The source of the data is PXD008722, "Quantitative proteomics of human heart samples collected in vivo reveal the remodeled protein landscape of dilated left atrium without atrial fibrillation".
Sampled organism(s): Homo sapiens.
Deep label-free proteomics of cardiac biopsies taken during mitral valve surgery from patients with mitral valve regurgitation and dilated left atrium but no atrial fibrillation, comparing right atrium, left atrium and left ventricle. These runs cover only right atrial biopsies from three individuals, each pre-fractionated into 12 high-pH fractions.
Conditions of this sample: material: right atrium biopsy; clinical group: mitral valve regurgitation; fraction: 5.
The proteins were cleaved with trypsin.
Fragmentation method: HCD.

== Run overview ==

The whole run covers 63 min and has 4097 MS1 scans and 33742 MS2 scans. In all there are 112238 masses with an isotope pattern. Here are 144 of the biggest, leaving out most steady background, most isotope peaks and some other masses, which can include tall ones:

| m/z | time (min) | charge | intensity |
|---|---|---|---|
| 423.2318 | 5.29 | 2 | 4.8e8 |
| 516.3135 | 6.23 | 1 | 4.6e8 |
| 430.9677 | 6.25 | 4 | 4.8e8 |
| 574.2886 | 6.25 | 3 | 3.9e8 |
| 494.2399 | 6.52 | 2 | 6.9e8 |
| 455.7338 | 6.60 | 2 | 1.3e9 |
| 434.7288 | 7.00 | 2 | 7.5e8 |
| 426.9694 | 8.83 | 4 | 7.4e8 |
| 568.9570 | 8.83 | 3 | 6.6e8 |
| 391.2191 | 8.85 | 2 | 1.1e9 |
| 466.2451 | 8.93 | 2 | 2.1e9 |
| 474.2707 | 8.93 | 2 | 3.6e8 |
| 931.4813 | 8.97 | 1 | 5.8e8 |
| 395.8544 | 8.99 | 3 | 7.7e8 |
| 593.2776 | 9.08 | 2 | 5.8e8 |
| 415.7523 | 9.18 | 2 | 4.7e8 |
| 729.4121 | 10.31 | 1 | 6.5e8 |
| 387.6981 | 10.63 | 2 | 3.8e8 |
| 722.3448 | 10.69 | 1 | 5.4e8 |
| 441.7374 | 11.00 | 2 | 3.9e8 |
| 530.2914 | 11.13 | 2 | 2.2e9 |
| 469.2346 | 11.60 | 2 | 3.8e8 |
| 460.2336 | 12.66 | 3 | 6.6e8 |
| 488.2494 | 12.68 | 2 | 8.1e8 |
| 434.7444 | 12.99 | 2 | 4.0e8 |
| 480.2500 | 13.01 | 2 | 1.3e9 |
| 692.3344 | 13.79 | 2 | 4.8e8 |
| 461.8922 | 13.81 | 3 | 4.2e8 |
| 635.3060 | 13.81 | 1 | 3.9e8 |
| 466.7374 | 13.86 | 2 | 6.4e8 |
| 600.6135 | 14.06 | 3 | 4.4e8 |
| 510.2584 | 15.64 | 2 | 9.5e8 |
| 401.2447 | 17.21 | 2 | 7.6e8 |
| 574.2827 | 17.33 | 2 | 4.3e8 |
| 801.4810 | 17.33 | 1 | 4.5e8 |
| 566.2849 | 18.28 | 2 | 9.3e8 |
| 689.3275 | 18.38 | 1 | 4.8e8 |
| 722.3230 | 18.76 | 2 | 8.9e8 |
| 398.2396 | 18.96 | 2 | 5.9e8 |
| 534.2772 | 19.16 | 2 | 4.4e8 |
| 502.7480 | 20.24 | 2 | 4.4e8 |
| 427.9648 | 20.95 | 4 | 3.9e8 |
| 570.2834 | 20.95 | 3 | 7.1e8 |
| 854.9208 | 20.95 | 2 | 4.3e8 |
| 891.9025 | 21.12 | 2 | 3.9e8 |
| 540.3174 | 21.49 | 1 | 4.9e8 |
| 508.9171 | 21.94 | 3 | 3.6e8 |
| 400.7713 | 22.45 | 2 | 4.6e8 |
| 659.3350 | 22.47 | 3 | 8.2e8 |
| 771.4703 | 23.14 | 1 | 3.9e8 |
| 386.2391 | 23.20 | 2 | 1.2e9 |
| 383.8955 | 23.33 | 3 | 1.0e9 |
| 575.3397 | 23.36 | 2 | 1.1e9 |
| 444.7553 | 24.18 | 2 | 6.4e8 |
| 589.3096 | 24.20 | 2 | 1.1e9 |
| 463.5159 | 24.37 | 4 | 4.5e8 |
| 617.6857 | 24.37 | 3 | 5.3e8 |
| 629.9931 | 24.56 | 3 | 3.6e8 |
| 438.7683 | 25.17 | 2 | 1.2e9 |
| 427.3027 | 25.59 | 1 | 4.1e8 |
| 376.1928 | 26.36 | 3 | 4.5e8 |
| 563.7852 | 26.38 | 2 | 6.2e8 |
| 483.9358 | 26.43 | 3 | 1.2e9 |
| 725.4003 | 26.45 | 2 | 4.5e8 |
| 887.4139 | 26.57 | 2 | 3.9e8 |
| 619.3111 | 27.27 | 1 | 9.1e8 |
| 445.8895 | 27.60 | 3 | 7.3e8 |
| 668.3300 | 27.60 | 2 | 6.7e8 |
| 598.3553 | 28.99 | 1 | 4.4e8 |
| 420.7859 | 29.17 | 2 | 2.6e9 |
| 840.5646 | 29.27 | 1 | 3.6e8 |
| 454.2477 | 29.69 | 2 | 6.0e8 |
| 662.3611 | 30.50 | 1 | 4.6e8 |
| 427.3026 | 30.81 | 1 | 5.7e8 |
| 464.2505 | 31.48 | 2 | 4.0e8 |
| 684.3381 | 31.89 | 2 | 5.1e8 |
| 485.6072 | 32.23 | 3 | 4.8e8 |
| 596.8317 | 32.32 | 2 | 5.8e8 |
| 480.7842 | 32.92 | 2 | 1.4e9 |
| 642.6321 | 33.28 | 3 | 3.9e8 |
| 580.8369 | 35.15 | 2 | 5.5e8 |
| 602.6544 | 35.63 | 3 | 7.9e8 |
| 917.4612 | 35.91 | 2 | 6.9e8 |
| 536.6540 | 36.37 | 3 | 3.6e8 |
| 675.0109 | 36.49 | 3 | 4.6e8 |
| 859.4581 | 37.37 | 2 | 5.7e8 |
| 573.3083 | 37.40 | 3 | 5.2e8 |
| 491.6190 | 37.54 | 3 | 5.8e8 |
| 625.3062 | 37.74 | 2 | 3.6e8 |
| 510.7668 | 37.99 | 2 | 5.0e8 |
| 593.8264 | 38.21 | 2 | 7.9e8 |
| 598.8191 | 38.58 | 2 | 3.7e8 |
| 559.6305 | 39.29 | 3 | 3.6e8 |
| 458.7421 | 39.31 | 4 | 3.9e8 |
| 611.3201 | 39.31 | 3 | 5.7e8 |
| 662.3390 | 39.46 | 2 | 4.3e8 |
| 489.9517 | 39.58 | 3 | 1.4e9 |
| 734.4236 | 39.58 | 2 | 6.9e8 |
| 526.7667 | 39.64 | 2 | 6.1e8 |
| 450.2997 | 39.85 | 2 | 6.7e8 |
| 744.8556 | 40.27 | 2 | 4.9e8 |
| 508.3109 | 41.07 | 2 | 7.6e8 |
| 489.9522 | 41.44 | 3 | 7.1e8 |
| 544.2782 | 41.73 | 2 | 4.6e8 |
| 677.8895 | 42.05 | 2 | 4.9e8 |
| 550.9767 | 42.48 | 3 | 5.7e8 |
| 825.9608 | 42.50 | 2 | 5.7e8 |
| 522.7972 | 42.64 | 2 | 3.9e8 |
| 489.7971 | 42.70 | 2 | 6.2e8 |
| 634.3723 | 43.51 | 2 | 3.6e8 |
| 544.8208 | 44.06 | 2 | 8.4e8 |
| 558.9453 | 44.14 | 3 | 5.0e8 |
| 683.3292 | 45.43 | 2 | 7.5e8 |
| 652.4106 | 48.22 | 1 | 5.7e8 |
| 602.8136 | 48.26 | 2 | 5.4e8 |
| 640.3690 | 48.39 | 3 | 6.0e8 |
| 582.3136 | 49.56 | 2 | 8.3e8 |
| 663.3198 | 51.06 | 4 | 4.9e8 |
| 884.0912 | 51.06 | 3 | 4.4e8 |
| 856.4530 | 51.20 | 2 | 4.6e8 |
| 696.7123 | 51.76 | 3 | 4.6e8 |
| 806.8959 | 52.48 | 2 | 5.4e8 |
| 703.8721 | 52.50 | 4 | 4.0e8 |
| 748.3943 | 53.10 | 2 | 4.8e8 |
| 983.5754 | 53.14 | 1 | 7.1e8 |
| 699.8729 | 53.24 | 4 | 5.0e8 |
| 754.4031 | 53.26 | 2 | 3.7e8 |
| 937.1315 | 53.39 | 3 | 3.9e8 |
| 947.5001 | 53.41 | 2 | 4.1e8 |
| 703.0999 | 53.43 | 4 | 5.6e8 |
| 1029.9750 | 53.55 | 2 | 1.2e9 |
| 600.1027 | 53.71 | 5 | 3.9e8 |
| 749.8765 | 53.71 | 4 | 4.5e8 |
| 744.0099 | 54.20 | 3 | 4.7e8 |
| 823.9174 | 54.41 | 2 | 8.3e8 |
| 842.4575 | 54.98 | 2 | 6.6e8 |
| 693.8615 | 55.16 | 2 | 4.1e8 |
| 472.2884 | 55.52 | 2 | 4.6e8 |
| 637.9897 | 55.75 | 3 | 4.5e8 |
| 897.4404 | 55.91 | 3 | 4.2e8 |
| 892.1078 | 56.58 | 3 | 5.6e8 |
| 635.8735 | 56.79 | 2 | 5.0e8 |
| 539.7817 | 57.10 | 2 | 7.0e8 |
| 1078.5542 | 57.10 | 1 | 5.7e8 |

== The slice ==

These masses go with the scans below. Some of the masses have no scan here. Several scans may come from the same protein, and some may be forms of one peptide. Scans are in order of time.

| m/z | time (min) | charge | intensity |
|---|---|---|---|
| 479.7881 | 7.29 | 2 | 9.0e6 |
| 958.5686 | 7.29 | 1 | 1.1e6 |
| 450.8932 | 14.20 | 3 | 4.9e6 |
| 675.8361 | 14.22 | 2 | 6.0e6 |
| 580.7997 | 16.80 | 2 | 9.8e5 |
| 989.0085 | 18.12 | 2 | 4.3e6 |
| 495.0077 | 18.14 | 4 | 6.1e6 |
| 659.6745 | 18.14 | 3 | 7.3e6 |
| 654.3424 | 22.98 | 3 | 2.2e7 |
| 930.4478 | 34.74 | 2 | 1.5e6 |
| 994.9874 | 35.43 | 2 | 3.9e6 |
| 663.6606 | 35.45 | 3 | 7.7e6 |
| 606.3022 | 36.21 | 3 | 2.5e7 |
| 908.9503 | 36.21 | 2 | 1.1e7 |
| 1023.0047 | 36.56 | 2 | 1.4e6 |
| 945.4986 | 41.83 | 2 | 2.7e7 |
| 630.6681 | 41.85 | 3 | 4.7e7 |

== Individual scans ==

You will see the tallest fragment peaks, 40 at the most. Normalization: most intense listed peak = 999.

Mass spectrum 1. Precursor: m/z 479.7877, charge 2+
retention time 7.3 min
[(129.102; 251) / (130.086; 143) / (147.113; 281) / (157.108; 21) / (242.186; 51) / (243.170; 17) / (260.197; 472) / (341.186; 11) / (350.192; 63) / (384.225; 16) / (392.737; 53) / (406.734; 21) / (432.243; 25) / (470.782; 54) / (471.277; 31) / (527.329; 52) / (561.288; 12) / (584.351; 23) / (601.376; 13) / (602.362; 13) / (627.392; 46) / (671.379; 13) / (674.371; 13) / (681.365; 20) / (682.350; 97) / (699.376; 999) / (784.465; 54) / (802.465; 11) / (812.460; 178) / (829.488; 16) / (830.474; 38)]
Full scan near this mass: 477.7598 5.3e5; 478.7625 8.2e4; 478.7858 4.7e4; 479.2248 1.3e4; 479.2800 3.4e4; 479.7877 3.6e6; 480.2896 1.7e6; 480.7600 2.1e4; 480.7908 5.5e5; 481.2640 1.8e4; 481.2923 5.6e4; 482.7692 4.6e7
Peak identities:
- y1-H2O, 129.102
- y1-NH3, 130.086
- y1, 147.113
- y2-H2O, 242.186
- y2-NH3, 243.170
- y2, 260.197
- b6-H2O 2+, 341.186
- b6 2+, 350.192
- b7 2+, 406.734
- y4, 432.243
- precursor-H2O 2+, 470.782
- precursor-NH3 2+, 471.277
- b4, 527.329
- y5, 561.288
- b5, 584.351
- a6, 671.379
- y6, 674.371
- b6-H2O, 681.365
- b6-NH3, 682.350
- b6, 699.376
- a7, 784.465
- y7, 802.465
- b7, 812.460
Proposed peptides: {"RKLEGDLK": 0.99}
Source protein: Myosin-6 (MYH6, P13533) (or a close relative)

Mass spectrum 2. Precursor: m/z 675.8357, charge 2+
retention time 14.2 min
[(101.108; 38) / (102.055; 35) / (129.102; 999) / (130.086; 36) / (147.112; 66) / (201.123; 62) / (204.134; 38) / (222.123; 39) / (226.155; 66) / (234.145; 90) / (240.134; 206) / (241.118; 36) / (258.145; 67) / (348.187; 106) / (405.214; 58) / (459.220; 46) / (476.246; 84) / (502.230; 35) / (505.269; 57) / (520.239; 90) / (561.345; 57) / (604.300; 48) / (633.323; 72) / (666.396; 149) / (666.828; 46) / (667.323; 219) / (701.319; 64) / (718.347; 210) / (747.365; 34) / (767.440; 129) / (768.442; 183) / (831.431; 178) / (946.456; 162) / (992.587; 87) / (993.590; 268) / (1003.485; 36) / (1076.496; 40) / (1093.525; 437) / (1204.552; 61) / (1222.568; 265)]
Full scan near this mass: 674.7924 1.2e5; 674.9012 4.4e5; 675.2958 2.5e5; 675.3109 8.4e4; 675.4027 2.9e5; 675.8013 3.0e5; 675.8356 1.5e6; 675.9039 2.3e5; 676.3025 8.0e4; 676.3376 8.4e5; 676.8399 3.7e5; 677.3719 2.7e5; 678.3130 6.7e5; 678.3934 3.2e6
Peak identities:
- a1, 101.108
- imm E, 102.055
- y1-H2O, 129.102
- y1-NH3, 130.086
- y1, 147.112
- y2, 234.145
- b2-H2O, 240.134
- b2-NH3, 241.118
- b2, 258.145
- y3, 348.187
- b3, 405.214
- y4-NH3, 459.220
- y4, 476.246
- b4-H2O, 502.230
- b4, 520.239
- y5, 604.300
- b5, 633.323
- precursor-H2O 2+, 666.828
- precursor-NH3 2+, 667.323
- y6-NH3, 701.319
- y6, 718.347
- b6, 747.365
- y7, 831.431
- y8, 946.456
- b8, 1003.485
- y9-NH3, 1076.496
- y9, 1093.525
- b10, 1204.552
- y10, 1222.568
Proposed peptides: {"KEFDINQQNSK": 0.99}
Source protein: Myosin-6 (MYH6, P13533)

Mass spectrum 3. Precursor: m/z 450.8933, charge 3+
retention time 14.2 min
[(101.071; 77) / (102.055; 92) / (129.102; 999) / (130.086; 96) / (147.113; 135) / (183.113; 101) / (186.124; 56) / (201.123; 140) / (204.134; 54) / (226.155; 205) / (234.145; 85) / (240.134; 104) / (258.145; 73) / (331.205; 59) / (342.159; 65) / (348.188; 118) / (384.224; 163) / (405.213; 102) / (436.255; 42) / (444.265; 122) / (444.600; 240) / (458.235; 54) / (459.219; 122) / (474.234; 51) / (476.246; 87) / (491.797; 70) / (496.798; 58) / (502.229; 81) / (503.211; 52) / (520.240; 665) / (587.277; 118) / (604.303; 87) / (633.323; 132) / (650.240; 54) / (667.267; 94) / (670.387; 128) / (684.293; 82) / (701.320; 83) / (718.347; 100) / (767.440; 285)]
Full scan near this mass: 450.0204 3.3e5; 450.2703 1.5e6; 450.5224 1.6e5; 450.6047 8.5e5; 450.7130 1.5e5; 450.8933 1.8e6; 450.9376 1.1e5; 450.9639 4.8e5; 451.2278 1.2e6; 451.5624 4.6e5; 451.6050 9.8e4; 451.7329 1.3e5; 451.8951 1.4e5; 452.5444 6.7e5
Same neutral mass as scan 2, at another charge and at about the same time. The peaks in common include that scan's b4, b5, y1, y2, y3, y4, y5 and y6.
Peak identities:
- imm Q, 101.071
- imm E, 102.055
- y1-H2O, 129.102
- y1-NH3, 130.086
- y1, 147.113
- y2, 234.145
- b2-H2O, 240.134
- b2, 258.145
- y3, 348.188
- b3, 405.213
- y4-H2O, 458.235
- y4-NH3, 459.219
- y4, 476.246
- b4-H2O, 502.229
- b4-NH3, 503.211
- b4, 520.240
- y5-NH3, 587.277
- y5, 604.303
- b5, 633.323
- y6-NH3, 701.320
- y6, 718.347
Proposed peptides: {"KEFDINQQNSK": 0.99}
Source protein: Myosin-6 (MYH6, P13533)

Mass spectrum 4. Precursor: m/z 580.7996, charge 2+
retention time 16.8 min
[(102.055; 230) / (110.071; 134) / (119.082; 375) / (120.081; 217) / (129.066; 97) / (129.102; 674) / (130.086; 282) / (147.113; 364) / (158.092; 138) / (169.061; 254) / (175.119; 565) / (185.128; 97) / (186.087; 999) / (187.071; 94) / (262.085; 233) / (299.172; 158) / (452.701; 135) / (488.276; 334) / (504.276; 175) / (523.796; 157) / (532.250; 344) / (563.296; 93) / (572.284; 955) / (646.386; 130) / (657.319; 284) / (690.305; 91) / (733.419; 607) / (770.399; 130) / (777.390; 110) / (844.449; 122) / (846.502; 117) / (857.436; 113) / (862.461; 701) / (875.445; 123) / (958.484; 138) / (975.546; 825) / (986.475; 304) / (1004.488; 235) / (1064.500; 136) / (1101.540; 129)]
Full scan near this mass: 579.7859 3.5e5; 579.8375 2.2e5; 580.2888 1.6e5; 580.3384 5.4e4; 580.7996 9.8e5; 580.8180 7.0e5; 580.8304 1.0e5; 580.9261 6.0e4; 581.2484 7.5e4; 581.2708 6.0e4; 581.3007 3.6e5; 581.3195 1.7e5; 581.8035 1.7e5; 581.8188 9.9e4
Peak identities:
- imm E, 102.055
- y1-NH3, 158.092
- y1, 175.119
- y4, 504.276
- precursor-NH3 2+, 572.284
- b5, 657.319
- b6, 770.399
- b7, 857.436
- y7, 875.445
- a8, 958.484
- b8, 986.475
- y8, 1004.488
Proposed peptides: {"RELEEISER": 0.50, "RELEELSER": 0.50}
Source protein: Myosin-6 (MYH6, P13533) (or a close relative)

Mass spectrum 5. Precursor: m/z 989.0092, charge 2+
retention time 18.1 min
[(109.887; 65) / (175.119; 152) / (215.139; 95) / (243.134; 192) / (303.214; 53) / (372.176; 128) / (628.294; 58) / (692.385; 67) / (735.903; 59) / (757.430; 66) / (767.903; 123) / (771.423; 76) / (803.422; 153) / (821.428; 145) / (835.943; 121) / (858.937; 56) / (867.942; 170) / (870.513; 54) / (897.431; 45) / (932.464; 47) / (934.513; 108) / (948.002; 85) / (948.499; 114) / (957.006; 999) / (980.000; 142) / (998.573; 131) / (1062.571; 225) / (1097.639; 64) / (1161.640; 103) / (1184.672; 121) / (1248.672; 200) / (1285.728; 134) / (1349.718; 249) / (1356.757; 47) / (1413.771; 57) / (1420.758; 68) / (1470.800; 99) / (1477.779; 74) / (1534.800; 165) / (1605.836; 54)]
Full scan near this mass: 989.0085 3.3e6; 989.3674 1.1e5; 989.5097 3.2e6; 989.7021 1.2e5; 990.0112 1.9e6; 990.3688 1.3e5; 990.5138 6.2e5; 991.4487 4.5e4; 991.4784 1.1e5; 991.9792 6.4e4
Peak identities:
- y1, 175.119
- a2, 215.139
- b2, 243.134
- y2, 303.214
- b3, 372.176
- b7, 628.294
- y5, 692.385
- y14-CH4SO 2+, 735.903
- y6-CH4SO, 757.430
- y14 2+, 767.903
- y15-CH4SO 2+, 771.423
- y15 2+, 803.422
- y6, 821.428
- y16-CH4SO 2+, 835.943
- y16-H2O 2+, 858.937
- y16 2+, 867.942
- y7-CH4SO, 870.513
- b10-H2O, 897.431
- y17 2+, 932.464
- y7, 934.513
- precursor-CH4SO 2+, 957.006
- precursor-H2O 2+, 980.000
- y8-CH4SO, 998.573
- y8, 1062.571
- y9-CH4SO, 1097.639
- y9, 1161.640
- y10-CH4SO, 1184.672
- y10, 1248.672
- y11-CH4SO, 1285.728
- y11, 1349.718
- y12-CH4SO, 1356.757
- y13-CH4SO, 1413.771
- y12, 1420.758
- y14-CH4SO, 1470.800
- y13, 1477.779
- y14, 1534.800
- y15, 1605.836
Proposed peptides: {"LEEAGGATSVQIEM[Oxidation]NKKR": 0.99}
Source protein: Myosin-6 (MYH6, P13533) (or a close relative)

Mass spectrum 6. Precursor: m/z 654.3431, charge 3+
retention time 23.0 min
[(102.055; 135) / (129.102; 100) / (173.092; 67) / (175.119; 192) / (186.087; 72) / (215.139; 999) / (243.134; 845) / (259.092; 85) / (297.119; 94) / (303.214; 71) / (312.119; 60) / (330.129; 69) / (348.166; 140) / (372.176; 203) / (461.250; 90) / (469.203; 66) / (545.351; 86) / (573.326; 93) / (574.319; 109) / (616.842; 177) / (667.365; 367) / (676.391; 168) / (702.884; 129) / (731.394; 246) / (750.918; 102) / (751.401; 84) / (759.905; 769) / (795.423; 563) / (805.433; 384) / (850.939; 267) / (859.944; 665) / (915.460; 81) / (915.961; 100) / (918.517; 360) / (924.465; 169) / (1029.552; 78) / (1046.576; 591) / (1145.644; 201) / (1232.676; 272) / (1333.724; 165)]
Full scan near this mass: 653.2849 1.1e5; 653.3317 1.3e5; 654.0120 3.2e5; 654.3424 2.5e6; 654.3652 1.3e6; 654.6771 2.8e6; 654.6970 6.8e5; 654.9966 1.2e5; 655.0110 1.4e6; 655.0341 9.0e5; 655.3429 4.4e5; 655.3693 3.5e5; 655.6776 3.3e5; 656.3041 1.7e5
Relative to scan 5, the neutral mass is about 16.00 Da lighter. Shared peaks include scan 5's b2, b3, y1 and y2. Shifted by that mass: that scan's y5 to 676.391, y6 to 805.433, y7 to 918.517, y8 to 1046.576, y9 to 1145.644.
Peak identities:
- imm E, 102.055
- internal AT, 173.092
- y1, 175.119
- internal AGG, 186.087
- a2, 215.139
- b2, 243.134
- internal EE, 259.092
- y2, 303.214
- internal EEA-H2O, 312.119
- internal EEA, 330.129
- b3, 372.176
- y4, 545.351
- y9 2+, 573.326
- y10 2+, 616.842
- y11 2+, 667.365
- y5, 676.391
- y12 2+, 702.884
- y13 2+, 731.394
- y14 2+, 759.905
- y15 2+, 795.423
- y6, 805.433
- y16-H2O 2+, 850.939
- y16 2+, 859.944
- y17-NH3 2+, 915.961
- y7, 918.517
- y17 2+, 924.465
- y8-NH3, 1029.552
- y8, 1046.576
- y9, 1145.644
- y10, 1232.676
- y11, 1333.724
Proposed peptides: {"LEEAGGATSVQIEMNKKR": 0.99}
Source protein: Myosin-6 (MYH6, P13533) (or a close relative)

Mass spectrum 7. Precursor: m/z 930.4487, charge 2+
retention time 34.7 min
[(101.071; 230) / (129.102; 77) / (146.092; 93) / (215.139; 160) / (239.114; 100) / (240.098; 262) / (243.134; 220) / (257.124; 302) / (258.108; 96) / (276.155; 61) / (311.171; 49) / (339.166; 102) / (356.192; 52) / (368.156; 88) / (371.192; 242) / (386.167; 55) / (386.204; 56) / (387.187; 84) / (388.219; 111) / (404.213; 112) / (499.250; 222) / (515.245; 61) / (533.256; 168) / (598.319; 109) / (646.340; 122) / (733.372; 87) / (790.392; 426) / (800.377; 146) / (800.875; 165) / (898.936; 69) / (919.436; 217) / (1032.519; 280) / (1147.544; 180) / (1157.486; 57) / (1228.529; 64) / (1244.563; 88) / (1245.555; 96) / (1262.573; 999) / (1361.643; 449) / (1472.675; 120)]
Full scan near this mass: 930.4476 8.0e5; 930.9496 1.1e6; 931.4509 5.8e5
Peak identities:
- imm Q, 101.071
- y1-H2O, 129.102
- a2, 215.139
- internal EQ-H2O, 240.098
- b2, 243.134
- internal QQ, 257.124
- internal EQ, 258.108
- y2, 276.155
- internal QQV, 356.192
- internal EQQ-H2O, 368.156
- b3, 371.192
- internal EQQ, 386.167
- y3-H2O, 386.204
- y3-NH3, 387.187
- y3, 404.213
- b4, 499.250
- y4-H2O, 515.245
- y4, 533.256
- b5, 598.319
- y5, 646.340
- y6, 733.372
- y7, 790.392
- y14-H2O 2+, 800.377
- y14-NH3 2+, 800.875
- y8, 919.436
- y9, 1032.519
- y10, 1147.544
- y11-H2O, 1244.563
- y11-NH3, 1245.555
- y11, 1262.573
- y12, 1361.643
- y13-NH3, 1472.675
Proposed peptides: {"LEQQVDDLEGSLEQEK": 0.99}
Source protein: Myosin-6 (MYH6, P13533) (or a close relative)

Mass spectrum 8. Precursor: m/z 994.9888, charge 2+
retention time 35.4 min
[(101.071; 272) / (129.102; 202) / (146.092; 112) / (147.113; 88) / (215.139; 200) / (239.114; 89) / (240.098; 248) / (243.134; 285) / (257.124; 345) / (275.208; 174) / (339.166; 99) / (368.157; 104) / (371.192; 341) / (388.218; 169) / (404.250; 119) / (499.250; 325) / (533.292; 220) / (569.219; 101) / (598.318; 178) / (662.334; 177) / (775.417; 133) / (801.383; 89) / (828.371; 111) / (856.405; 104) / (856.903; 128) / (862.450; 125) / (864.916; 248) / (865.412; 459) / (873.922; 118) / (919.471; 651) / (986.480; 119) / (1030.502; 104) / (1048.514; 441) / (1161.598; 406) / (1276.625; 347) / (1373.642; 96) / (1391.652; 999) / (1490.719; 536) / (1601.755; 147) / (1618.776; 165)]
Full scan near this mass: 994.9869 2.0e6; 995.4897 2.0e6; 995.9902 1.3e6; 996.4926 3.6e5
Compared with scan 7, the neutral mass is about 129.08 Da heavier. Recurring here: that scan's b2, b3, b4 and b5. Moved by the same mass: scan 7's y3 to 533.292 (y4 here), y4 to 662.334 (y5 here), y5 to 775.417 (y6 here), y6 to 862.450 (y7 here), y7 to 919.471 (y8 here).
Peak identities:
- imm Q, 101.071
- y1-H2O, 129.102
- y1, 147.113
- a2, 215.139
- b2, 243.134
- internal QQ, 257.124
- y2, 275.208
- b3, 371.192
- y3, 404.250
- b4, 499.250
- y4, 533.292
- b5, 598.318
- y5, 662.334
- y6, 775.417
- y14-NH3 2+, 801.383
- b7, 828.371
- y7, 862.450
- y15-H2O 2+, 864.916
- y15-NH3 2+, 865.412
- y15 2+, 873.922
- y8, 919.471
- precursor-NH3 2+, 986.480
- y9-H2O, 1030.502
- y9, 1048.514
- y10, 1161.598
- y11, 1276.625
- y12-H2O, 1373.642
- y12, 1391.652
- y13, 1490.719
- y14-NH3, 1601.755
- y14, 1618.776
Proposed peptides: {"LEQQVDDLEGSLEQ[Deamidated]EKK": 0.99}
Source protein: Myosin-6 (MYH6, P13533) (or a close relative)

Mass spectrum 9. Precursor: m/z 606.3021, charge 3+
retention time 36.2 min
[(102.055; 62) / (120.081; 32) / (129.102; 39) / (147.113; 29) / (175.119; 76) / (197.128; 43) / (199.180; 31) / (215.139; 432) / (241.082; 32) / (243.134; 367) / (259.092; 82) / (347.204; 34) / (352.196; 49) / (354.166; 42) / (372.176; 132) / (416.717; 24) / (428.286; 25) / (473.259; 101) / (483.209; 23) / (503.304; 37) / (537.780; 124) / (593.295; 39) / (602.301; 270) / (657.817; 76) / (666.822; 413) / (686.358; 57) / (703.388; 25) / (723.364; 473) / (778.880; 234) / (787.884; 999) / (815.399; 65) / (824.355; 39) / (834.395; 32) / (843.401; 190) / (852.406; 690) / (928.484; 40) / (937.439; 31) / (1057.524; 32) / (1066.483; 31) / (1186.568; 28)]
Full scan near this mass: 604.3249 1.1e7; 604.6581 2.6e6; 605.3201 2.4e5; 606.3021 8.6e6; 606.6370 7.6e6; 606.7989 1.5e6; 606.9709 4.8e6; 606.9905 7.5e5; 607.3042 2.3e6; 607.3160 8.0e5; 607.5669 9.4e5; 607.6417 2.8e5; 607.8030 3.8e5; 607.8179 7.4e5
Peak identities:
- imm E, 102.055
- y1, 175.119
- a2, 215.139
- internal EE-H2O, 241.082
- b2, 243.134
- internal EE, 259.092
- y3, 347.204
- y6 2+, 352.196
- b3-H2O, 354.166
- b3, 372.176
- y7 2+, 416.717
- y8 2+, 473.259
- y4, 503.304
- y9 2+, 537.780
- y10-H2O 2+, 593.295
- y10 2+, 602.301
- y11-H2O 2+, 657.817
- y11 2+, 666.822
- y6-NH3, 686.358
- y6, 703.388
- y12 2+, 723.364
- y13-H2O 2+, 778.880
- y13 2+, 787.884
- y7-NH3, 815.399
- y14-H2O 2+, 843.401
- y14 2+, 852.406
- y8-NH3, 928.484
- y9-NH3, 1057.524
- y10-NH3, 1186.568
Proposed peptides: {"IEELEEEIEAERATR": 0.45, "IEELEEELEAERTAR": 0.45}

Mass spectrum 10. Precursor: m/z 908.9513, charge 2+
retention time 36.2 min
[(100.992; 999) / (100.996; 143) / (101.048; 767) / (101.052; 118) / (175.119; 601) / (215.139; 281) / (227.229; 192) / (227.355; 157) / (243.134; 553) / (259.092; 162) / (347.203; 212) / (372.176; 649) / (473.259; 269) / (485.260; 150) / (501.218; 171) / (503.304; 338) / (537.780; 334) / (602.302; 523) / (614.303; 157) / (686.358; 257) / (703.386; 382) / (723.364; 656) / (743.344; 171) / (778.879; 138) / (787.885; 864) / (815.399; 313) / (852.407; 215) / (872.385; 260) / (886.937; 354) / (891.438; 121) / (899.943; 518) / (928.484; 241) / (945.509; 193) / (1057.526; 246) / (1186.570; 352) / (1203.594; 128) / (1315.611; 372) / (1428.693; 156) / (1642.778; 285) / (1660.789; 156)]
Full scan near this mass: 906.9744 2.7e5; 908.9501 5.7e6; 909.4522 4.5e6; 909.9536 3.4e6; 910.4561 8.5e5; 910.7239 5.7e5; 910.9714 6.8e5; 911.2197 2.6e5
Peak identities:
- y1, 175.119
- a2, 215.139
- b2, 243.134
- internal EE, 259.092
- y3, 347.203
- b3, 372.176
- y8 2+, 473.259
- b4, 485.260
- internal EELE, 501.218
- y4, 503.304
- y9 2+, 537.780
- y10 2+, 602.302
- b5, 614.303
- y6-NH3, 686.358
- y6, 703.386
- y12 2+, 723.364
- b6, 743.344
- y13-H2O 2+, 778.879
- y13 2+, 787.885
- y7-NH3, 815.399
- y14 2+, 852.407
- b7, 872.385
- precursor-H2O 2+, 899.943
- y8-NH3, 928.484
- y8, 945.509
- y9-NH3, 1057.526
- y10-NH3, 1186.570
- y10, 1203.594
- y11-NH3, 1315.611
- y12-NH3, 1428.693
- b14, 1642.778
Proposed peptides: {"IEELEEELEAERTAR": 0.50, "IEELEEEIEAERATR": 0.45}
Source protein: Myosin-6 (MYH6, P13533) (or a close relative), if the peptide is right

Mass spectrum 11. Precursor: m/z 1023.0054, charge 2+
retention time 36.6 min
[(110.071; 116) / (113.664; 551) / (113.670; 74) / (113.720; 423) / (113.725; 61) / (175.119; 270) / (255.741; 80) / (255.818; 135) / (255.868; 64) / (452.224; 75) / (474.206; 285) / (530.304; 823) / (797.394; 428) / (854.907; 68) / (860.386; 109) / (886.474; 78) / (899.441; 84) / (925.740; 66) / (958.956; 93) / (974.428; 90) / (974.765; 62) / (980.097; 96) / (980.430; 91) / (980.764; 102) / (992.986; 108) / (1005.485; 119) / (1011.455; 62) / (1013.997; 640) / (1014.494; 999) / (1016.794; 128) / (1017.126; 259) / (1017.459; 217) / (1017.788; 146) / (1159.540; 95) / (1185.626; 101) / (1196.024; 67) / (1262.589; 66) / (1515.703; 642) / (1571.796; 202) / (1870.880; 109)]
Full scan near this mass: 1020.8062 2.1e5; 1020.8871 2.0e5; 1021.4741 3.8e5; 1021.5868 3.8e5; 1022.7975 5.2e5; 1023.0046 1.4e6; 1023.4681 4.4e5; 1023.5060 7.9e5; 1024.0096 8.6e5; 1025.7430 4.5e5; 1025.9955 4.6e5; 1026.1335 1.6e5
Peak identities:
- imm H, 110.071
- y1, 175.119
- b4, 452.224
- y4, 530.304
- y14 2+, 797.394
- y15 2+, 854.907
- b8, 860.386
- y7, 886.474
- y17 2+, 958.956
- precursor-H2O 2+, 1013.997
- precursor-NH3 2+, 1014.494
- b11, 1159.540
- y10, 1185.626
- b14, 1515.703
- b17, 1870.880
Proposed peptides: {"KHADSVAELGEQIDNLQR with a sodium ion in place of a proton (+21.982 Da) (unlocalised)": 0.40, "none of these": 0.60}
Source protein: Myosin-6 (MYH6, P13533) (or a close relative), if the peptide is right

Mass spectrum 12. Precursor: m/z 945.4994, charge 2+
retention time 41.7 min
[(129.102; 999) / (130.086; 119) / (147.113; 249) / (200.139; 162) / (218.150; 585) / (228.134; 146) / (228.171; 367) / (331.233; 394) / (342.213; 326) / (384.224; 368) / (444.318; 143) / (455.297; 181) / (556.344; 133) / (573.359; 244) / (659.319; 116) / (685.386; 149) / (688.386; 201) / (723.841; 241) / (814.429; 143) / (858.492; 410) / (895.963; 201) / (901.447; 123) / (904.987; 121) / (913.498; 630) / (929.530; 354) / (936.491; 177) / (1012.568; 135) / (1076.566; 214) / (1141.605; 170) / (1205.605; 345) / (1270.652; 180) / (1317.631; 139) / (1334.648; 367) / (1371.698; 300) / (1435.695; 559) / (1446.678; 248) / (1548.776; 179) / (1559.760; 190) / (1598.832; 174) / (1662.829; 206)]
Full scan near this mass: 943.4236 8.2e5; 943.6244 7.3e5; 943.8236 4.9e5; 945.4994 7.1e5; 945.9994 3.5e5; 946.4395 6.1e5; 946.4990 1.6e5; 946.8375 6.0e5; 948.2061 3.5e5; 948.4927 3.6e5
Peak identities:
- y1-H2O, 129.102
- y1-NH3, 130.086
- y1, 147.113
- y2-H2O, 200.139
- y2, 218.150
- internal NL, 228.134
- b2, 228.171
- y3, 331.233
- b3, 342.213
- y4, 444.318
- b4, 455.297
- b5, 556.344
- y5, 573.359
- b12 2+, 659.319
- b6, 685.386
- y6, 688.386
- b13 2+, 723.841
- b7, 814.429
- y8, 858.492
- y16 2+, 895.963
- precursor-CH4SO 2+, 913.498
- y9, 929.530
- precursor-H2O 2+, 936.491
- y10-CH4SO, 1012.568
- y10, 1076.566
- y11-CH4SO, 1141.605
- y11, 1205.605
- y12-CH4SO, 1270.652
- b12, 1317.631
- y12, 1334.648
- y13-CH4SO, 1371.698
- y13, 1435.695
- b13, 1446.678
- y14, 1548.776
- b14, 1559.760
- y15-CH4SO, 1598.832
- y15, 1662.829
Proposed peptides: {"VKNLTEEM[Oxidation]AGLDEIIAK": 0.99}
Source protein: Myosin-6 (MYH6, P13533) (or a close relative)

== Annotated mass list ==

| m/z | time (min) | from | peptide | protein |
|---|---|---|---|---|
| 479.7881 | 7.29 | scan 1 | RKLEGDLK | MYH6 (or a close relative) |
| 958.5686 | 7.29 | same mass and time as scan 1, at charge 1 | RKLEGDLK | MYH6 (or a close relative) |
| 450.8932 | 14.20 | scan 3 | KEFDINQQNSK | MYH6 |
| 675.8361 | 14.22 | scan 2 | KEFDINQQNSK | MYH6 |
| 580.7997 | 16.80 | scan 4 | RELEEISER (I or L uncertain) | MYH6 (or a close relative) |
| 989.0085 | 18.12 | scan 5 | LEEAGGATSVQIEM[Oxidation]NKKR | MYH6 (or a close relative) |
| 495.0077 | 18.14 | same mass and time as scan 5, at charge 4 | LEEAGGATSVQIEM[Oxidation]NKKR | MYH6 (or a close relative) |
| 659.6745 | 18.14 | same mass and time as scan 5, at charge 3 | LEEAGGATSVQIEM[Oxidation]NKKR | MYH6 (or a close relative) |
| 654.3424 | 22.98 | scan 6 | LEEAGGATSVQIEMNKKR | MYH6 (or a close relative) |
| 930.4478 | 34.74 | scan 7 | LEQQVDDLEGSLEQEK | MYH6 (or a close relative) |
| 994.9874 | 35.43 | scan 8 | LEQQVDDLEGSLEQ[Deamidated]EKK | MYH6 (or a close relative) |
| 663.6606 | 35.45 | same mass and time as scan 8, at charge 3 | LEQQVDDLEGSLEQ[Deamidated]EKK | MYH6 (or a close relative) |
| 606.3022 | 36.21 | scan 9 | IEELEEEIEAERATR (only a guess) | - |
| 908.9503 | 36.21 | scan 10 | IEELEEELEAERTAR (uncertain) | MYH6 (or a close relative), if the peptide is right |
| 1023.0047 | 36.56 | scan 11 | KHADSVAELGEQIDNLQR and a sodium ion in place of a proton (+21.982 Da), position not fixed by the fragments (only a guess) | MYH6 (or a close relative), if the peptide is right |
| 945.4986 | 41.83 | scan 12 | VKNLTEEM[Oxidation]AGLDEIIAK | MYH6 (or a close relative) |
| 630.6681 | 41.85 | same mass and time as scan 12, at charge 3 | VKNLTEEM[Oxidation]AGLDEIIAK | MYH6 (or a close relative) |

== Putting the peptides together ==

- Scans 1, 2, 3, 4, 5, 6, 7, 8 and 12: 7 peptides of Myosin-6 (MYH6, P13533). These scans cover residues 977-993, 1029-1045, 1055-1062, 1085-1095 and 1143-1169 of its 1939 residues. 6 of the peptides could also come from a close relative. Scans 10 and 11 may belong here too.